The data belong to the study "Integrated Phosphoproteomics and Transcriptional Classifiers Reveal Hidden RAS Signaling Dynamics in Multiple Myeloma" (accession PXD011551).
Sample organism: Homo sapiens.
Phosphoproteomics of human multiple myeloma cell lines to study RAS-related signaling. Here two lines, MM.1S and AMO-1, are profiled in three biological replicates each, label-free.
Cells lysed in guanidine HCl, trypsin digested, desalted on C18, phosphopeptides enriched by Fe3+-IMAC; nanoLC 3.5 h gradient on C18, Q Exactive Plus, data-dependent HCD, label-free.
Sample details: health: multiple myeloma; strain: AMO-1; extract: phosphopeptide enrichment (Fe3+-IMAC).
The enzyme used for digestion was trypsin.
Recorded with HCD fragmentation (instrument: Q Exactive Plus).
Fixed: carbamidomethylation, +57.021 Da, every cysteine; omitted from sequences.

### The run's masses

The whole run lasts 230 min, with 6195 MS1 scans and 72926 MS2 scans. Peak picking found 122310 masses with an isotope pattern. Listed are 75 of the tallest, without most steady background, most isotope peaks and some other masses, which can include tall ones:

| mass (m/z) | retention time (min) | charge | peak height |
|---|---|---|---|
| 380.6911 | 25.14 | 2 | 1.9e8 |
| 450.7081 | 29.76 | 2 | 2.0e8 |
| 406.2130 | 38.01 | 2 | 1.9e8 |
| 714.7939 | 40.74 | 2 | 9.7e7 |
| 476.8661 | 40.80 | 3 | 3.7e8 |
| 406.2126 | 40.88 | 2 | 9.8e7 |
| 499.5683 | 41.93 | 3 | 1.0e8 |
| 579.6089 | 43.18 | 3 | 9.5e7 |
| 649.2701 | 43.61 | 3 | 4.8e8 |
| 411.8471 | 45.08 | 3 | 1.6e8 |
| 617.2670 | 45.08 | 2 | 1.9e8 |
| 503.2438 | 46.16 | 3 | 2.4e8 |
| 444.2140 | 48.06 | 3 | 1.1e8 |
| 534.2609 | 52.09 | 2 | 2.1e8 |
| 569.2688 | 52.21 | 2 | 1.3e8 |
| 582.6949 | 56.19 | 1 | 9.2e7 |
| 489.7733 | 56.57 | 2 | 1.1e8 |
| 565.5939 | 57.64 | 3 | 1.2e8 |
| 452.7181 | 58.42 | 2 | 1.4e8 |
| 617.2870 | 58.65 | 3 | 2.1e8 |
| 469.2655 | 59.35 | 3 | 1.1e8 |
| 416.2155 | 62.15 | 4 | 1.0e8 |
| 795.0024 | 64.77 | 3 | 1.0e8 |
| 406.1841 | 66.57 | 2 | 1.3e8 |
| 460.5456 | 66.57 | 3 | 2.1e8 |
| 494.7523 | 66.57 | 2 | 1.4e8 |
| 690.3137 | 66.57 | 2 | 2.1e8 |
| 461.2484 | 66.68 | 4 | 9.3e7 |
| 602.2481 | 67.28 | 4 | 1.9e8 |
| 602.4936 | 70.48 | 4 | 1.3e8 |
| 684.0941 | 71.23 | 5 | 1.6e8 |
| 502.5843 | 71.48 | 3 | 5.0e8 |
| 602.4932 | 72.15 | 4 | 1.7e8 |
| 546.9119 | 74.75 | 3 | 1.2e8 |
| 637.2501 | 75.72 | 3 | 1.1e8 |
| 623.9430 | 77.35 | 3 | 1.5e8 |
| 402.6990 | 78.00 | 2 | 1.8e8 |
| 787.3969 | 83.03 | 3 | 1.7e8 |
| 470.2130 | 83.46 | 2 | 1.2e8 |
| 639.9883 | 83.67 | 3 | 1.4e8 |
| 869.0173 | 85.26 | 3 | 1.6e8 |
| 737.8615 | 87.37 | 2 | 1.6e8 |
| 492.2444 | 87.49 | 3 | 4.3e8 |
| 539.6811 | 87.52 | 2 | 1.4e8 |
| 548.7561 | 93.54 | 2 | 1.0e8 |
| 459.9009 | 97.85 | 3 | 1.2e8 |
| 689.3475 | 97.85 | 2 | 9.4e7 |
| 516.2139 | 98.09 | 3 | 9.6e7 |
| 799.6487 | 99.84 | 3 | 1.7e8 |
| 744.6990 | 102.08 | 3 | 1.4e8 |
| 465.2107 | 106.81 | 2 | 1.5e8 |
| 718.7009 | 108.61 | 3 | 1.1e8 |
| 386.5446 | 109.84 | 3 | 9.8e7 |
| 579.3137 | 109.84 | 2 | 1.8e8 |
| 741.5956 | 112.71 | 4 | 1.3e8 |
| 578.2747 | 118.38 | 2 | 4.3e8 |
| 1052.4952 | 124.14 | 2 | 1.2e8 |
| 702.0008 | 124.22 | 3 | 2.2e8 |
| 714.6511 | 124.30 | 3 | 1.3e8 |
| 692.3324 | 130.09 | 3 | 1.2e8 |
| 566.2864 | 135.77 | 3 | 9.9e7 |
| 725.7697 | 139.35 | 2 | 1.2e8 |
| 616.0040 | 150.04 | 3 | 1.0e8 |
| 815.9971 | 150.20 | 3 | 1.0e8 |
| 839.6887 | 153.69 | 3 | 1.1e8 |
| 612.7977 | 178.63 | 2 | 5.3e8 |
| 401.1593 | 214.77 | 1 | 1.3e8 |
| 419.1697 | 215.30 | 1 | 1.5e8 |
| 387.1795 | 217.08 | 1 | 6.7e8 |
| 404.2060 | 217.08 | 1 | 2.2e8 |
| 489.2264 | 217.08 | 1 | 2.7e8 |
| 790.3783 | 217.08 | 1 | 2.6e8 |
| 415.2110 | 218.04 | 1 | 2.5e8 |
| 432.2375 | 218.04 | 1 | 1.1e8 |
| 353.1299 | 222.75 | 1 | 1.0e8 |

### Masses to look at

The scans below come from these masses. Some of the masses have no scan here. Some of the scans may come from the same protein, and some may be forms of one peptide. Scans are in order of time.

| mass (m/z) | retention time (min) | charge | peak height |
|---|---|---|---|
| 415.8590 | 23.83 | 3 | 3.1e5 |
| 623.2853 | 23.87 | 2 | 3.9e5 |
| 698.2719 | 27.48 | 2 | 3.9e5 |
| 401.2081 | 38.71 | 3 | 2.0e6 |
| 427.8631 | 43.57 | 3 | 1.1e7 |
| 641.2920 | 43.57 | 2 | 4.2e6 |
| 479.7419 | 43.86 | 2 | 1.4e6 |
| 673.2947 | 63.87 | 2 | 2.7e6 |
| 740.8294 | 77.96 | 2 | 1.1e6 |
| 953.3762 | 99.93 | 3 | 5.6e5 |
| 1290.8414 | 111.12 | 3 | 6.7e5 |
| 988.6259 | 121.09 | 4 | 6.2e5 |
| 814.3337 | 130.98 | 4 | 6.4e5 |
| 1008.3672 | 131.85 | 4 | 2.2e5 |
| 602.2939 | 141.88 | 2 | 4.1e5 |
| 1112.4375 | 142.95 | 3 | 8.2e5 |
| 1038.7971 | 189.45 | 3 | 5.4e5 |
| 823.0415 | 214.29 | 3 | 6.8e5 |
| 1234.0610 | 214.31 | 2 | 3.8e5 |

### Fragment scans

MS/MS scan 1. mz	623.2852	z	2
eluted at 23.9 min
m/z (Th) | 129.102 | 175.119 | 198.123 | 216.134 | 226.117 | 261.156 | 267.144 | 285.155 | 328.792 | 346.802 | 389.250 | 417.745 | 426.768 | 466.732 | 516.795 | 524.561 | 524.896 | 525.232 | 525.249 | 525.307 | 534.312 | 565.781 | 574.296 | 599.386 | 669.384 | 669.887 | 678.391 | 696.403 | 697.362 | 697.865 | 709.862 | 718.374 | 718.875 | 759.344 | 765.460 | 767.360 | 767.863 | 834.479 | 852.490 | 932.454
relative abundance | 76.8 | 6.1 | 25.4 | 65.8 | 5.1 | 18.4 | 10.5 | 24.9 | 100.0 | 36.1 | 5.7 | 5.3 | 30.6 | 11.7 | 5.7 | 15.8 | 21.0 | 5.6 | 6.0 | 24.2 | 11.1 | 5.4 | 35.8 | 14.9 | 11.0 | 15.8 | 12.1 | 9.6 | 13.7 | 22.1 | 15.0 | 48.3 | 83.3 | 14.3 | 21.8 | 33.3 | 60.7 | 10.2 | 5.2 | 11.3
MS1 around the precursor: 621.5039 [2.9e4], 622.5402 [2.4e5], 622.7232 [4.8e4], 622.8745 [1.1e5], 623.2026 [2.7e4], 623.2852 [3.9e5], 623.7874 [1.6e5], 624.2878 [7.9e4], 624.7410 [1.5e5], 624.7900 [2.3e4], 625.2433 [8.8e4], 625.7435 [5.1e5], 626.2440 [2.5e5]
Suggested sequence: SKS[Phospho]PS[Phospho]PLKNK (probable)
From: Pre-mRNA cleavage complex 2 protein Pcf11 (PCF11, O94913)
Peak labels:
y1-H2O 129.102
b2 216.134
parent-H3PO4^2+ 574.296
b2-H2O 198.123
b3-H3PO4 285.155
y7-H3PO4 765.460
y2 261.156
y5 599.386
b7-H3PO4 759.344
y8-H3PO4^2+ 466.732
y8-H3PO4 932.454
y3 389.250

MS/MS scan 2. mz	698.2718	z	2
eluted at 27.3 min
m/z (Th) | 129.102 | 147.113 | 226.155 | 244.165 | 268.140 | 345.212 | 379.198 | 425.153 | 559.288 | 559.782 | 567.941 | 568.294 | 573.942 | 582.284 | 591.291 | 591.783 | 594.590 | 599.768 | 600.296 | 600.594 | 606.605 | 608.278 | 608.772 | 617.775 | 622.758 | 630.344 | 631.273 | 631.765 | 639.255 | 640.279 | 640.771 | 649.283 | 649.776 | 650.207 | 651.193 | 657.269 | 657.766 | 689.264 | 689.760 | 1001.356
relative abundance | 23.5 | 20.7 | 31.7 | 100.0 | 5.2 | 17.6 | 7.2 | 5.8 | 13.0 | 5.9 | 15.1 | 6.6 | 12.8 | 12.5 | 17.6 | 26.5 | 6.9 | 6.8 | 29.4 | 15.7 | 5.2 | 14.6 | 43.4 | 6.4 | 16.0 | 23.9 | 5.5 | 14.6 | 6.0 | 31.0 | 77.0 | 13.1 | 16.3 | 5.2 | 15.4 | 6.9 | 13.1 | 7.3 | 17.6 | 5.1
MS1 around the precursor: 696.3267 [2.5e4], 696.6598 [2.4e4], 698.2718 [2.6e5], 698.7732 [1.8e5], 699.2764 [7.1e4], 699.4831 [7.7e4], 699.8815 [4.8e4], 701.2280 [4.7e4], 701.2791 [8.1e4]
Suggested sequence: QRS[Phospho]M[Oxidation]S[Phospho]PTSTPK (likely) / QRSM[Oxidation]S[Phospho]PTS[Phospho]TPK (unlikely)
The site of the modification is ambiguous.
From: Pre-mRNA cleavage complex 2 protein Pcf11 (PCF11, O94913), if the peptide is right
Peak labels (top candidate):
y2 244.165
y2-H2O 226.155
y6 630.344
y1-H2O 129.102
y1 147.113
y3 345.212
parent-NH3^2+ 689.760
parent-H3PO4^2+ 649.283
parent-H2O^2+ 689.264
b2-NH3 268.140

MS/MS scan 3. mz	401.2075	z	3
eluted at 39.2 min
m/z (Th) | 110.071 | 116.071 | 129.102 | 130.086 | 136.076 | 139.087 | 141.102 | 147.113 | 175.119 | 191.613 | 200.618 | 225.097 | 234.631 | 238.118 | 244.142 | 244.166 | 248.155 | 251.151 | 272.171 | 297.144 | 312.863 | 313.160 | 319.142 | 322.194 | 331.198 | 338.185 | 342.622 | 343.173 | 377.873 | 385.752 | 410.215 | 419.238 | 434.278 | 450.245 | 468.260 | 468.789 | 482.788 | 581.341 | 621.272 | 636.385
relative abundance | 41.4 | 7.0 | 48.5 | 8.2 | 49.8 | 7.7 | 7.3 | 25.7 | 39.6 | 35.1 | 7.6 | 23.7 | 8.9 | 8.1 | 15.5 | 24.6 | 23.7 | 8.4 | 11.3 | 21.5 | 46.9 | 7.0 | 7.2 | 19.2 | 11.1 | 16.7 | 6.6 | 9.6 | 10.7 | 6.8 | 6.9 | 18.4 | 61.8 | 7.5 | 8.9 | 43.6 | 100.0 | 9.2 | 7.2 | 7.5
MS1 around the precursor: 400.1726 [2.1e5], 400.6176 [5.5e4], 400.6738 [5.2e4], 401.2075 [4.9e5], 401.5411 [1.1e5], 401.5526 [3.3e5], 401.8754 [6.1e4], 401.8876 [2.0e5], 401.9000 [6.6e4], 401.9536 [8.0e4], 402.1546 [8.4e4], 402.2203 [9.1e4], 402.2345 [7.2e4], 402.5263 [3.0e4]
Suggested sequence: SRS[Phospho]PIIHSPK (probable)
From: Pre-mRNA cleavage complex 2 protein Pcf11 (PCF11, O94913)
Peak labels:
y1-H2O 129.102
imm H 110.071
y1 147.113
y2 244.166
int(IHS) 338.185
b2 244.142
y3 331.198
y5 581.341
y4^2+ 234.631
y4 468.260
y1-NH3 130.086
y4-H2O 450.245
b6-H3PO4 636.385
b5 621.272
b3-H3PO4 313.160
b4-H3PO4 410.215

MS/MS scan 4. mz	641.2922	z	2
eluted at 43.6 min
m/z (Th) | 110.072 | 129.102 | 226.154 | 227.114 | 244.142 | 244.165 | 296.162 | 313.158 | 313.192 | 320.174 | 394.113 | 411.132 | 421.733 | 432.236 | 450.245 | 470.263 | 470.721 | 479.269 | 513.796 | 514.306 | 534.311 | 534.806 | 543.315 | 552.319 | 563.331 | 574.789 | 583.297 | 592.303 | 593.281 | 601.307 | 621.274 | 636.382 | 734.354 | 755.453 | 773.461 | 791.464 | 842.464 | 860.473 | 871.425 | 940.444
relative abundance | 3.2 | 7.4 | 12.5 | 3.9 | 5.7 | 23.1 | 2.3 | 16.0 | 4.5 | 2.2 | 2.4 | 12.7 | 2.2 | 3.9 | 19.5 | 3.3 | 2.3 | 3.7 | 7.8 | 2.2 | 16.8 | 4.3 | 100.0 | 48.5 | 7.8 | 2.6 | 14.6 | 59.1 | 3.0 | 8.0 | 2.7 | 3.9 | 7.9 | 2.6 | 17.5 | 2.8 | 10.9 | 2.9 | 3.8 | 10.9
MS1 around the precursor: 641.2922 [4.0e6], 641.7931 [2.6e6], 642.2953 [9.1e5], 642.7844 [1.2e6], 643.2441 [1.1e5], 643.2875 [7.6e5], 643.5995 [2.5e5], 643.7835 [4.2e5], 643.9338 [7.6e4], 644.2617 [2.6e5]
Against scan 3, the neutral mass is about 79.97 Da heavier. The peaks in common include that scan's b2, b5 and y2.
Suggested sequence: SRS[Phospho]PIIHS[Phospho]PK (confident)
From: Pre-mRNA cleavage complex 2 protein Pcf11 (PCF11, O94913)
Peak labels:
parent-H3PO4^2+ 592.303
y2 244.165
y4-H3PO4 450.245
y7-H3PO4 773.461
b3-H3PO4 313.158
b3 411.132
y2-H2O 226.154
b8-H3PO4 940.444
b6 734.354
y5-H3PO4 563.331
y1-H2O 129.102
b2 244.142
y3-H3PO4 313.192
b6-H3PO4 636.382
b2-NH3 227.114
b7 871.425
imm H 110.072
a5 593.281
b5 621.274
b3-NH3 394.113
b8-H3PO4^2+ 470.721

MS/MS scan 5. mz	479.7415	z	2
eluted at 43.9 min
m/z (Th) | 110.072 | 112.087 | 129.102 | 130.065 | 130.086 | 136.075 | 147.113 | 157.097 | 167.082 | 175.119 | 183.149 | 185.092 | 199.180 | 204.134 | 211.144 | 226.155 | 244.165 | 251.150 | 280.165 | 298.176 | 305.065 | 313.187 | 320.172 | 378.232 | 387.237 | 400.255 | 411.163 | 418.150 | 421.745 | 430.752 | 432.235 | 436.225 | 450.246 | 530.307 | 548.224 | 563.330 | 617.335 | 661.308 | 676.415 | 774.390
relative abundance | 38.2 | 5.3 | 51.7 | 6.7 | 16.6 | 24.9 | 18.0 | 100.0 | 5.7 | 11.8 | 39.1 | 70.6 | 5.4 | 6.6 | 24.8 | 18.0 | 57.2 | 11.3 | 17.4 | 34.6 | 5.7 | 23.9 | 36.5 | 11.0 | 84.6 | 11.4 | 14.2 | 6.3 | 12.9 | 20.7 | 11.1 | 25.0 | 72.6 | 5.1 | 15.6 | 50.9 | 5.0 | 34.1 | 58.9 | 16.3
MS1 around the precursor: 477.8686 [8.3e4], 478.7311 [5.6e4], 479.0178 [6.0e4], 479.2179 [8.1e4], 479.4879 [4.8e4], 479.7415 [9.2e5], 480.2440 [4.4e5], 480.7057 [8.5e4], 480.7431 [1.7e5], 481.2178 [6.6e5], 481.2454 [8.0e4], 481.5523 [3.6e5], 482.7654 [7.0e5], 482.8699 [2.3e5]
Suggested sequence: SPIIHS[Phospho]PK (confident)
From: Pre-mRNA cleavage complex 2 protein Pcf11 (PCF11, O94913)
Peak labels:
a2 157.097
y7-H3PO4^2+ 387.237
y4-H3PO4 450.246
b2 185.092
y6-H3PO4 676.415
y2 244.165
y1-H2O 129.102
y5-H3PO4 563.330
int(PI-CO) 183.149
imm H 110.072
b3 298.176
y5 661.308
y7^2+ 436.225
int(PI) 211.144
y3-H3PO4 313.187
parent-H3PO4^2+ 430.752
y1 147.113
y2-H2O 226.155
b3-H2O 280.165
y1-NH3 130.086
y6 774.390
y4 548.224
y3 411.163
int(IH) 251.150
int(IHS[Phospho]) 418.150
b2-H2O 167.082
int(HS[Phospho]) 305.065
b5-H2O 530.307
b6-H3PO4 617.335

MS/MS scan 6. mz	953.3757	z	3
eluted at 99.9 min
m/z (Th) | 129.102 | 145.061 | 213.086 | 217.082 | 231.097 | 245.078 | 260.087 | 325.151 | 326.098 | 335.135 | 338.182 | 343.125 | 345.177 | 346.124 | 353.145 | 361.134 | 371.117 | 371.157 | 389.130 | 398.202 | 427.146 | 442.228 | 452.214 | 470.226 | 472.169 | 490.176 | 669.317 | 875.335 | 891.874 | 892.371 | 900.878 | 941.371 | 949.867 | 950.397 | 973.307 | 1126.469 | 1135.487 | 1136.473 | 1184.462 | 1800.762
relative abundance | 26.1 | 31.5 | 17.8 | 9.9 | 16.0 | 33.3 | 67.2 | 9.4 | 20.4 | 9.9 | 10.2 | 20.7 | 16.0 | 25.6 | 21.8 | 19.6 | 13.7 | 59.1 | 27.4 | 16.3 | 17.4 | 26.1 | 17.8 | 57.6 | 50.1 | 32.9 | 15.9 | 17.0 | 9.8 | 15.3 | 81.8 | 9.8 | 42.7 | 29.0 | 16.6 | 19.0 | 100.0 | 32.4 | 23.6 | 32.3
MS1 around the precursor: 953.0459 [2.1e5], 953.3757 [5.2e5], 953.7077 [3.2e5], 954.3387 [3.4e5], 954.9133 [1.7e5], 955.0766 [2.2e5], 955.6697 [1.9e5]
Suggested sequence: SGDETPGSEVPGDKAAEEQGDDQDS[Phospho]EK with an M+1 precursor (probable)
From: Heterogeneous nuclear ribonucleoprotein U-like protein 2 (HNRNPUL2, Q1KMD3)
Peak labels:
y22-H3PO4^2+ 1135.487
y17-H3PO4^2+ 900.878
b3 260.087
int(PGSE) 371.157
int(PGSEV) 470.226
b5-H2O 472.169
y17^2+ 949.867
int(DE) 245.078
b5 490.176
y17-H3PO4 1800.762
b2 145.061
b4 389.130
y1-H2O 129.102
int(DET) 346.124
a4 361.134
int(ET-H2O) 213.086
y8-H3PO4 875.335
y8 973.307
int(PGDK) 398.202
int(ET) 231.097
y3-H3PO4 345.177
b4-H2O 371.117
int(SE) 217.082

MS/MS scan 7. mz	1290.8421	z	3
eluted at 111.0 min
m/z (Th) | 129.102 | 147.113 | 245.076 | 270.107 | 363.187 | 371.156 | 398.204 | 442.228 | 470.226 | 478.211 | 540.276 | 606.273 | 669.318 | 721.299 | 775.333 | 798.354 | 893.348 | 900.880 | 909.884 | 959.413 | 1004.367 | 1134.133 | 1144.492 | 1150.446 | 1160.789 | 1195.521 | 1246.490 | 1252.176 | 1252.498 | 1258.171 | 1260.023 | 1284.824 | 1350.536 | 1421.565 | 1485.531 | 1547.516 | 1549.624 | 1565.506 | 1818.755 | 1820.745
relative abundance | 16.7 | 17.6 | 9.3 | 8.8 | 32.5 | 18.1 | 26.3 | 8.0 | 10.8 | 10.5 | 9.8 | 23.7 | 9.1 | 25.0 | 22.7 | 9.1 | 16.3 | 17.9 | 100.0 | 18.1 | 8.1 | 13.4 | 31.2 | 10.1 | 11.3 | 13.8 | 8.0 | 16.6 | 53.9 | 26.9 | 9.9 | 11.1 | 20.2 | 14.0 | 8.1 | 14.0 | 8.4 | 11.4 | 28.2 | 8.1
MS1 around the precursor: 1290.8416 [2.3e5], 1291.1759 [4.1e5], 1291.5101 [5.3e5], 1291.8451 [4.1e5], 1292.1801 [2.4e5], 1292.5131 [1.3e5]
Suggested sequence: EEDEPEERSGDET[Phospho]PGSEVPGDKAAEEQGDDQDSEK (possible) / EEDEPEERS[Phospho]GDETPGSEVPGDKAAEEQGDDQDSEK (possible)
The site of the modification is ambiguous.
From: Heterogeneous nuclear ribonucleoprotein U-like protein 2 (HNRNPUL2, Q1KMD3)
Peak labels (top candidate):
y17^2+ 909.884
y3 363.187
y22^2+ 1144.492
y17 1818.755
parent-H3PO4^3+ 1258.171
int(PGDK) 398.204
y6 721.299
y5 606.273
y14^2+ 775.333
y12 1350.536
y18^2+ 959.413
int(PGSE) 371.156
y17-H2O^2+ 900.880
y1 147.113
y1-H2O 129.102
y8 893.348
y13 1421.565
int(PGSEV) 470.226
y4 478.211
y10 1150.446
int(PGDKAA) 540.276
int(ED) 245.076
int(PGD) 270.107

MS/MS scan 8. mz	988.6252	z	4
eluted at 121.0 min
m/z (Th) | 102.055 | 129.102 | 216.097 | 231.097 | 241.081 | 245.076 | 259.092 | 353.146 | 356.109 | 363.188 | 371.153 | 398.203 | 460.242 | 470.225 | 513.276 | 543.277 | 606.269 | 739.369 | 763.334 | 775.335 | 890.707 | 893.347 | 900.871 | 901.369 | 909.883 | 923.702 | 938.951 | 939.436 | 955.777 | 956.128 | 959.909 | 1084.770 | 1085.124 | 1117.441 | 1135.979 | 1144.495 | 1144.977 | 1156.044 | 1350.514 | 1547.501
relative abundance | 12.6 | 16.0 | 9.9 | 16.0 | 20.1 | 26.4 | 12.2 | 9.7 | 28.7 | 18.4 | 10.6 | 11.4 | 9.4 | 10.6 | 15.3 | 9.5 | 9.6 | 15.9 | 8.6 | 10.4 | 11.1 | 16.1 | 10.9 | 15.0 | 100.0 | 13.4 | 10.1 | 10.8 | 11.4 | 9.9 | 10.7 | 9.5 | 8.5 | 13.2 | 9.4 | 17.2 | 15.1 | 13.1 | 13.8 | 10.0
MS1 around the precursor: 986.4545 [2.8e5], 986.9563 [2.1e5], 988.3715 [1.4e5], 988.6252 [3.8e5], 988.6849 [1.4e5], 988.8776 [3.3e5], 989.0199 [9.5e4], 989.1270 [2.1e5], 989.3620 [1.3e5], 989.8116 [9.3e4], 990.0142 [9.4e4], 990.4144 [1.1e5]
Suggested sequence: EEDEPEERS[Phospho]GDET[Phospho]PGSEVPGDKAAEEQGDDQDSEK with an M+1 precursor (possible) / EEDEPEERSGDET[Phospho]PGS[Phospho]EVPGDKAAEEQGDDQDSEK with an M+1 precursor (unlikely)
The site of the modification is ambiguous.
From: Heterogeneous nuclear ribonucleoprotein U-like protein 2 (HNRNPUL2, Q1KMD3), if the peptide is right
Peak labels (top candidate):
y17^2+ 909.883
b3-H2O 356.109
int(ED) 245.076
b2-H2O 241.081
y3 363.188
y22^2+ 1144.495
y8 893.347
a2 231.097
y1-H2O 129.102
y17-NH3^2+ 901.369
y12 1350.514
a1 102.055
b2 259.092
int(PGDK) 398.203
y17-H2O^2+ 900.871
int(PGSEV) 470.225
int(PGSE) 371.153
y14^2+ 775.335
y5 606.269
y22-NH3^2+ 1135.979
y22^3+ 763.334

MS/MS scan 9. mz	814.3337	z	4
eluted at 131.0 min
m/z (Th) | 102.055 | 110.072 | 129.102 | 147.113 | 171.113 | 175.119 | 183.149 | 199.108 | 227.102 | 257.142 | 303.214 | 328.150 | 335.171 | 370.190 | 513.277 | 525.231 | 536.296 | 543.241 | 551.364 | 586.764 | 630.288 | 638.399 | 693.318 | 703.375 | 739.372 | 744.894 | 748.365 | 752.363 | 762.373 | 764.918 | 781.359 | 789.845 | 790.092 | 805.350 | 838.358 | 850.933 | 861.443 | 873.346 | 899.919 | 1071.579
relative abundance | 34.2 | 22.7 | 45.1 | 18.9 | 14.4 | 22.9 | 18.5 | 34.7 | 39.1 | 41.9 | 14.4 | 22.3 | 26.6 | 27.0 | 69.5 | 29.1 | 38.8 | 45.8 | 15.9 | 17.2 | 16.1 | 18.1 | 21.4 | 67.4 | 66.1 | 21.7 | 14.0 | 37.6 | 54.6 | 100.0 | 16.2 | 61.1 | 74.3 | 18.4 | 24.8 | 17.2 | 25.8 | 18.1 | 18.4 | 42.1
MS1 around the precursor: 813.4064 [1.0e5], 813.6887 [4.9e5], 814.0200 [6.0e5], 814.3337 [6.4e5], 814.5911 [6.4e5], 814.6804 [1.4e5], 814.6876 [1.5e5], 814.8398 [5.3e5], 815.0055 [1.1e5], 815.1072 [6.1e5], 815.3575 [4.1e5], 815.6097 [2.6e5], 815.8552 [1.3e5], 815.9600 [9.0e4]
Suggested sequence: RLPALSHS[Phospho]EGEEDEDEEEDEGKGWSSEK (possible) / RLPALS[Phospho]HSEGEEDEDEEEDEGKGWSSEK (unlikely)
The site of the modification is ambiguous.
From: Peregrin (BRPF1, P55201), if the peptide is right
Peak labels (top candidate):
parent-H3PO4^4+ M+1 790.092
parent-H3PO4^4+ 789.845
y1-H2O 129.102
imm E 102.055
b3-H2O^2+ 175.119
imm H 110.072
y6 693.318
y1 147.113
b15^2+ 873.346
b6 638.399
b5 551.364

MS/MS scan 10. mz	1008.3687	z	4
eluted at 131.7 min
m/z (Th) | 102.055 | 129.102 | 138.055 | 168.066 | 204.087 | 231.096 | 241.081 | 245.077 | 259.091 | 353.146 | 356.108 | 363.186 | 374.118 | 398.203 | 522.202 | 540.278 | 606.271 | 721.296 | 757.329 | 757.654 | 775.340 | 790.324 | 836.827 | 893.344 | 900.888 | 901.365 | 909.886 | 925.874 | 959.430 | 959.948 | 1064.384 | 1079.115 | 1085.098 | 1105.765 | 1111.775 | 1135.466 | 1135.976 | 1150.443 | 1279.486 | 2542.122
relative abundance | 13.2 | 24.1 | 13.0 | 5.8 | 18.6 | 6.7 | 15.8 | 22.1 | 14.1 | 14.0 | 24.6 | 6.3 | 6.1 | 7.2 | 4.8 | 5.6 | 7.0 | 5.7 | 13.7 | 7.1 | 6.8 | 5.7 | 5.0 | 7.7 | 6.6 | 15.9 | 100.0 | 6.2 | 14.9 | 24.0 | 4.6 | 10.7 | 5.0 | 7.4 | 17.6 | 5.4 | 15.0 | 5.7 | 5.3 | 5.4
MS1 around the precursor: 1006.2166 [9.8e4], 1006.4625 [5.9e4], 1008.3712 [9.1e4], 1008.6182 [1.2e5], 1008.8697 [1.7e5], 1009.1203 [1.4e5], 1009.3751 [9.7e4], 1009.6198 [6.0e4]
Suggested sequence: EEDEPEERS[Phospho]GDET[Phospho]PGS[Phospho]EVPGDKAAEEQGDDQDSEK (likely)
From: Heterogeneous nuclear ribonucleoprotein U-like protein 2 (HNRNPUL2, Q1KMD3), if the peptide is right
Peak labels:
y17^2+ 909.886
b3-H2O 356.108
y1-H2O 129.102
int(ED) 245.077
y17-NH3^2+ 901.365
b2-H2O 241.081
b2 259.091
a1 102.055
y8 893.344
int(PGDK) 398.203
y5 606.271
a2 231.096
y3 363.186
b3 374.118
y6 721.296
y10 1150.443
int(PGDKAA) 540.278
y11 1279.486

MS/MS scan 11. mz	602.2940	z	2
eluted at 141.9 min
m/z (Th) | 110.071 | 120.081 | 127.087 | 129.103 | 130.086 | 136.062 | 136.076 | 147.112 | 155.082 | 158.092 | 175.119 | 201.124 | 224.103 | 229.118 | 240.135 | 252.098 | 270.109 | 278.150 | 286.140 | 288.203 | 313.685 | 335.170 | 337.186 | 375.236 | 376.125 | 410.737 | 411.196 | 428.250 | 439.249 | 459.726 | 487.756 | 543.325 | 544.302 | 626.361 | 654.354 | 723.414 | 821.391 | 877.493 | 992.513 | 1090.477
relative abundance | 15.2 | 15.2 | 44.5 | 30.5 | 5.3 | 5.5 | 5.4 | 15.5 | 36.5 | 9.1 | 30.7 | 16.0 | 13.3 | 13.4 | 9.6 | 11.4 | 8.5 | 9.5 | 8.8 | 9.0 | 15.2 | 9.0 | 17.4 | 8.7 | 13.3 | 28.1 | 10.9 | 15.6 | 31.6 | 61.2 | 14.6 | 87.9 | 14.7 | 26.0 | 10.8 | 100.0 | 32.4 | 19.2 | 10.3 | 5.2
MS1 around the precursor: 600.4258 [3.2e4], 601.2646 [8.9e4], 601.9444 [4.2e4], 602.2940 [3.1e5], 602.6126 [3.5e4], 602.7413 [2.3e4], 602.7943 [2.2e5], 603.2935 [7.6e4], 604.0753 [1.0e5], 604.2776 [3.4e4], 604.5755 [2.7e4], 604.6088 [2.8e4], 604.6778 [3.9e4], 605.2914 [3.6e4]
Suggested sequence: IDGPPT[Phospho]PASLR (confident)
From: Pre-mRNA cleavage complex 2 protein Pcf11 (PCF11, O94913)
Peak labels:
y7-H3PO4 723.414
y5 543.325
y8^2+ 459.726
int(GP-CO) 127.087
int(GP) 155.082
y7 821.391
y9-H3PO4^2+ 439.249
y1 175.119
y8-H3PO4^2+ 410.737
y6-H3PO4 626.361
y9-H3PO4 877.493
a2 201.124
y6-H3PO4^2+ 313.685
b2 229.118
int(PPT[Phospho]) 376.125
y7^2+ 411.196
y10-H3PO4 992.513
y1-NH3 158.092
y2 288.203
b3 286.140
y3 375.236
int(DGP) 270.109

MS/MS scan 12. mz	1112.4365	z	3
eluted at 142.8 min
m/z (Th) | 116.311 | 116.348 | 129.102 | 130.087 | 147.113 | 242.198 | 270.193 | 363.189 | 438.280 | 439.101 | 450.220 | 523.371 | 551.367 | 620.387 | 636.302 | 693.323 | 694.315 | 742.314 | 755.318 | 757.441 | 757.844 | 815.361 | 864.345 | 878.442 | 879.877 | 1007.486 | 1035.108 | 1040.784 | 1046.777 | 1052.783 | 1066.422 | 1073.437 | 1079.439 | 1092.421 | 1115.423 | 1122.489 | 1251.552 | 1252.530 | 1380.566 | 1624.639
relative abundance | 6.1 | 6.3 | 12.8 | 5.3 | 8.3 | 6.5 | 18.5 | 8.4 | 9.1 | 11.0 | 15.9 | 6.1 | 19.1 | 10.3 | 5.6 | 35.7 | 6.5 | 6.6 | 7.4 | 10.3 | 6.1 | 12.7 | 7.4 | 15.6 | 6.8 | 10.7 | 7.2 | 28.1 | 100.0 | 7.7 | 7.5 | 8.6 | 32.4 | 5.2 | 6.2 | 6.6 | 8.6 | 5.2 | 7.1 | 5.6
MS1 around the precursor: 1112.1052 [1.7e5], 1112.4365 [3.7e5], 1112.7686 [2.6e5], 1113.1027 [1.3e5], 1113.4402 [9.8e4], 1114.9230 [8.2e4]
Suggested sequence: RLPALS[Phospho]HS[Phospho]EGEEDEDEEEDEGKGWSSEK with an M+1 precursor (confident)
From: Peregrin (BRPF1, P55201)
Peak labels:
y6 693.323
parent-H3PO4^3+ 1079.439
b5 551.367
b2 270.193
y4 450.220
y8 878.442
y1-H2O 129.102
y9 1007.486
b6-H3PO4 620.387
b7-H3PO4 757.441
b4 438.280
y11 1251.552
y3 363.189
y1 147.113
b15-H3PO4^2+ 864.345
y13^2+ 755.318
y12 1380.566
b13-H3PO4^2+ 742.314
y10 1122.489
a2 242.198
b19-H3PO4^2+ 1115.423
a5 523.371
y5 636.302
y14 1624.639
y1-NH3 130.087
y19^2+ 1092.421

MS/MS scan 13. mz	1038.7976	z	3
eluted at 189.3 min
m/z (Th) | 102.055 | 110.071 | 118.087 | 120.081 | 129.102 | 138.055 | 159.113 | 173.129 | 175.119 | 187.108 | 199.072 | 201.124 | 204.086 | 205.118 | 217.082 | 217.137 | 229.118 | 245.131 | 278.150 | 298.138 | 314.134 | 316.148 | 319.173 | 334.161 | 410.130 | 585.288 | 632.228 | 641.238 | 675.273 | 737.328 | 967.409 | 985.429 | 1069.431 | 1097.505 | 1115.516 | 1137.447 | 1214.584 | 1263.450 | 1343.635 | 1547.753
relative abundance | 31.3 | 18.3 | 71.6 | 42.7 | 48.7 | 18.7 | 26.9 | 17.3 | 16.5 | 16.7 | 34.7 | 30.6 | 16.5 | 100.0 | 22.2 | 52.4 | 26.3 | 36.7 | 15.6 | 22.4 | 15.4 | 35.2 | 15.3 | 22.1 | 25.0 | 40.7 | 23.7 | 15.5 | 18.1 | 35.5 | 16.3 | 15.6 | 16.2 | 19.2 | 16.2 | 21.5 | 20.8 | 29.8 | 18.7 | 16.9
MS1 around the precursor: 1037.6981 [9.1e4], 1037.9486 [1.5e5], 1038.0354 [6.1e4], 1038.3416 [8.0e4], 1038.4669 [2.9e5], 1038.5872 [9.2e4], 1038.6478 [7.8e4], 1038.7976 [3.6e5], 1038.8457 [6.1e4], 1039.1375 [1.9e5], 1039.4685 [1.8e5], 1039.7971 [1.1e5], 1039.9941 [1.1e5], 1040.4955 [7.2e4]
Suggested sequence: IDT[Phospho]PPACTEESIATPSEIKTENDTVESV with an M+1 precursor (likely)
From: Pre-mRNA cleavage complex 2 protein Pcf11 (PCF11, O94913), if the peptide is right
Peak labels:
y2 205.118
y1 118.087
b7-H3PO4 737.328
y3-H2O 316.148
int(ES-H2O) 199.072
imm E 102.055
a2 201.124
b11-H2O 1263.450
b2 229.118
b3 410.130
int(ES) 217.082
y3 334.161
y25-H2O^2+ 1343.635
b6 675.273
y14 1547.753
y2-H2O 187.108
b9-H3PO4 967.409
int(PSE) 314.134

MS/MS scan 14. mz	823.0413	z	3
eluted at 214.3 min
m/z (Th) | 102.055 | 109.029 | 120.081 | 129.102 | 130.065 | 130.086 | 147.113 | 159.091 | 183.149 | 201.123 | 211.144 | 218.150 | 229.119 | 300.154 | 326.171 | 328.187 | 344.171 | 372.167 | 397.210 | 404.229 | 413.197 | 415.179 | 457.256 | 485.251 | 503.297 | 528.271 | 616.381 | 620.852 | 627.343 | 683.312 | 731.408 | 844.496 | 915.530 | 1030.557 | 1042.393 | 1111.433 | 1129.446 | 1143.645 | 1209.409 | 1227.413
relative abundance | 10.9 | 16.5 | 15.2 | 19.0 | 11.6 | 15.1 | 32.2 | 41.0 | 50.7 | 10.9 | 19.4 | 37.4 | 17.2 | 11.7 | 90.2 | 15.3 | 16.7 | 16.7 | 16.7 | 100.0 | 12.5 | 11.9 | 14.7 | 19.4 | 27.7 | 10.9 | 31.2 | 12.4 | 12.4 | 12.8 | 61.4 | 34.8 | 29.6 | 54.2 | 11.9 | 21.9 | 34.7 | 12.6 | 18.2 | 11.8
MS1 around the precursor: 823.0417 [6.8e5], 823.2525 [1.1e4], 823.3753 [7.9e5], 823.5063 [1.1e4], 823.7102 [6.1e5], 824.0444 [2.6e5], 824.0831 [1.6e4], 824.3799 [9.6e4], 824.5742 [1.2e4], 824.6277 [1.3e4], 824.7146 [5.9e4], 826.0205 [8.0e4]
Suggested sequence: GAGWLS[Phospho]EDEDSPLDALDLVWAK (likely) / GAGWLSEDEDS[Phospho]PLDALDLVWAK (unlikely)
The site of the modification is ambiguous.
From: Peregrin (BRPF1, P55201)
Peak labels (top candidate):
y3 404.229
int(PLD) 326.171
y6 731.408
y9 1030.557
int(PL-CO) 183.149
imm W 159.091
y2 218.150
y7 844.496
b11-H3PO4 1129.446
y1 147.113
y5 616.381
y8 915.530
y4 503.297
int(PL) 211.144
b5 485.251
y1-H2O 129.102
b11-H2O 1209.409
int(LD) 229.119
b4 372.167
int(PLDA) 397.210
a4 344.171
int(DLV) 328.187
y1-NH3 130.086
a5 457.256
b7-H3PO4 683.312
y10 1143.645
y11^2+ 620.852
b11 1227.413
int(LDA) 300.154
imm E 102.055
y2-NH3 201.123

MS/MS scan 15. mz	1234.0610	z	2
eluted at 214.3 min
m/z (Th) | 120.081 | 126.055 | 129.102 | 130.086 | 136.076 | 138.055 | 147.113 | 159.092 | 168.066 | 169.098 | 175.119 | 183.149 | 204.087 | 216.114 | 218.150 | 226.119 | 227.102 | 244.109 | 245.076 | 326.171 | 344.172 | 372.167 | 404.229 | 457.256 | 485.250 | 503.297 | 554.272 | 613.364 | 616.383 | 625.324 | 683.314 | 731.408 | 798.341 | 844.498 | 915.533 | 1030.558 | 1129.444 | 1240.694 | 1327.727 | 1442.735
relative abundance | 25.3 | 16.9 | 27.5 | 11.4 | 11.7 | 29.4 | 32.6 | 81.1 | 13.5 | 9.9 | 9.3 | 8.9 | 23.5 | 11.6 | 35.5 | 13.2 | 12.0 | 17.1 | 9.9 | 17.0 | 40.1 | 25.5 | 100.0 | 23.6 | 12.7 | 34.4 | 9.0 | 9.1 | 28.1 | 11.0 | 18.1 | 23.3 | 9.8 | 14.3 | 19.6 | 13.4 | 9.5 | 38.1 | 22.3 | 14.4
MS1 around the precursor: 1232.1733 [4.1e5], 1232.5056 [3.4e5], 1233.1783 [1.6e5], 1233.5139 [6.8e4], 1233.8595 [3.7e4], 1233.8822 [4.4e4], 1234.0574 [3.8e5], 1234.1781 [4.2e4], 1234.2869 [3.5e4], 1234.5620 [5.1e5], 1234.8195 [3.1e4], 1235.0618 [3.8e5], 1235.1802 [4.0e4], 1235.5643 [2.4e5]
Suggested sequence: GAGWLS[Phospho]EDEDSPLDALDLVWAK (confident)
From: Peregrin (BRPF1, P55201)
Peak labels:
y3 404.229
imm W 159.092
a4 344.172
y11 1240.694
y2 218.150
y4 503.297
y1 147.113
y5 616.383
y1-H2O 129.102
b4 372.167
a5 457.256
y6 731.408
y12 1327.727
y8 915.533
b7-H3PO4 683.314
int(GW) 244.109
int(PLD) 326.171
y7 844.498
y9 1030.558
b5 485.250
int(GW-CO) 216.114
y1-NH3 130.086
int(ED) 245.076
b8-H3PO4 798.341
b11-H3PO4 1129.444
b6-H3PO4 554.272

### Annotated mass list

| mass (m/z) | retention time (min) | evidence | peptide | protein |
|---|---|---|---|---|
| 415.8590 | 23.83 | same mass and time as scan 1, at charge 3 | SKS[Phospho]PS[Phospho]PLKNK | PCF11 |
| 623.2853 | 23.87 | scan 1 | SKS[Phospho]PS[Phospho]PLKNK | PCF11 |
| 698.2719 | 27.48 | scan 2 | QRS[Phospho]M[Oxidation]S[Phospho]PTSTPK (uncertain) | PCF11, if the peptide is right |
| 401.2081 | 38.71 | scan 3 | SRS[Phospho]PIIHSPK | PCF11 |
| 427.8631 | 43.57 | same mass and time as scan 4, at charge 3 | SRS[Phospho]PIIHS[Phospho]PK | PCF11 |
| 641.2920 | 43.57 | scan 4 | SRS[Phospho]PIIHS[Phospho]PK | PCF11 |
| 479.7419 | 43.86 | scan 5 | SPIIHS[Phospho]PK | PCF11 |
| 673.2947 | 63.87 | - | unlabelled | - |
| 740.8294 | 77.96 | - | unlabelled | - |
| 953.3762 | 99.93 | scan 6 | SGDETPGSEVPGDKAAEEQGDDQDS[Phospho]EK with an M+1 precursor | HNRNPUL2 |
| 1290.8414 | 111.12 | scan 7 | EEDEPEERSGDET[Phospho]PGSEVPGDKAAEEQGDDQDSEK (site uncertain) | HNRNPUL2 |
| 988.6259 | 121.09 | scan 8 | EEDEPEERS[Phospho]GDET[Phospho]PGSEVPGDKAAEEQGDDQDSEK with an M+1 precursor (uncertain) | HNRNPUL2, if the peptide is right |
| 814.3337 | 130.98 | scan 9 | RLPALSHS[Phospho]EGEEDEDEEEDEGKGWSSEK (uncertain) | BRPF1, if the peptide is right |
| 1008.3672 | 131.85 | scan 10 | EEDEPEERS[Phospho]GDET[Phospho]PGS[Phospho]EVPGDKAAEEQGDDQDSEK (uncertain) | HNRNPUL2, if the peptide is right |
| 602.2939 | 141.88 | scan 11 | IDGPPT[Phospho]PASLR | PCF11 |
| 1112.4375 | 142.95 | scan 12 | RLPALS[Phospho]HS[Phospho]EGEEDEDEEEDEGKGWSSEK with an M+1 precursor | BRPF1 |
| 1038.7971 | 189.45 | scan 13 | IDT[Phospho]PPACTEESIATPSEIKTENDTVESV with an M+1 precursor (uncertain) | PCF11, if the peptide is right |
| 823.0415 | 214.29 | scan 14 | GAGWLS[Phospho]EDEDSPLDALDLVWAK (site uncertain) | BRPF1 |
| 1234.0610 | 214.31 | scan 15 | GAGWLS[Phospho]EDEDSPLDALDLVWAK | BRPF1 |

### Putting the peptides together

- Scans 1, 3, 4, 5 and 11: 4 peptides of Pre-mRNA cleavage complex 2 protein Pcf11 (PCF11, O94913). These scans cover residues 368-377, 487-496 and 780-790 of its 1555 residues. Scans 2 and 13 may belong here too.
- Scans 6 and 7: 2 peptides of Heterogeneous nuclear ribonucleoprotein U-like protein 2 (HNRNPUL2, Q1KMD3). These scans cover residues 153-187 of its 747 residues. Scans 8 and 10 may belong here too.
- Scans 12, 14 and 15: 2 peptides of Peregrin (BRPF1, P55201). These scans cover residues 455-482 and 1071-1092 of its 1214 residues. Scan 9 may belong here too.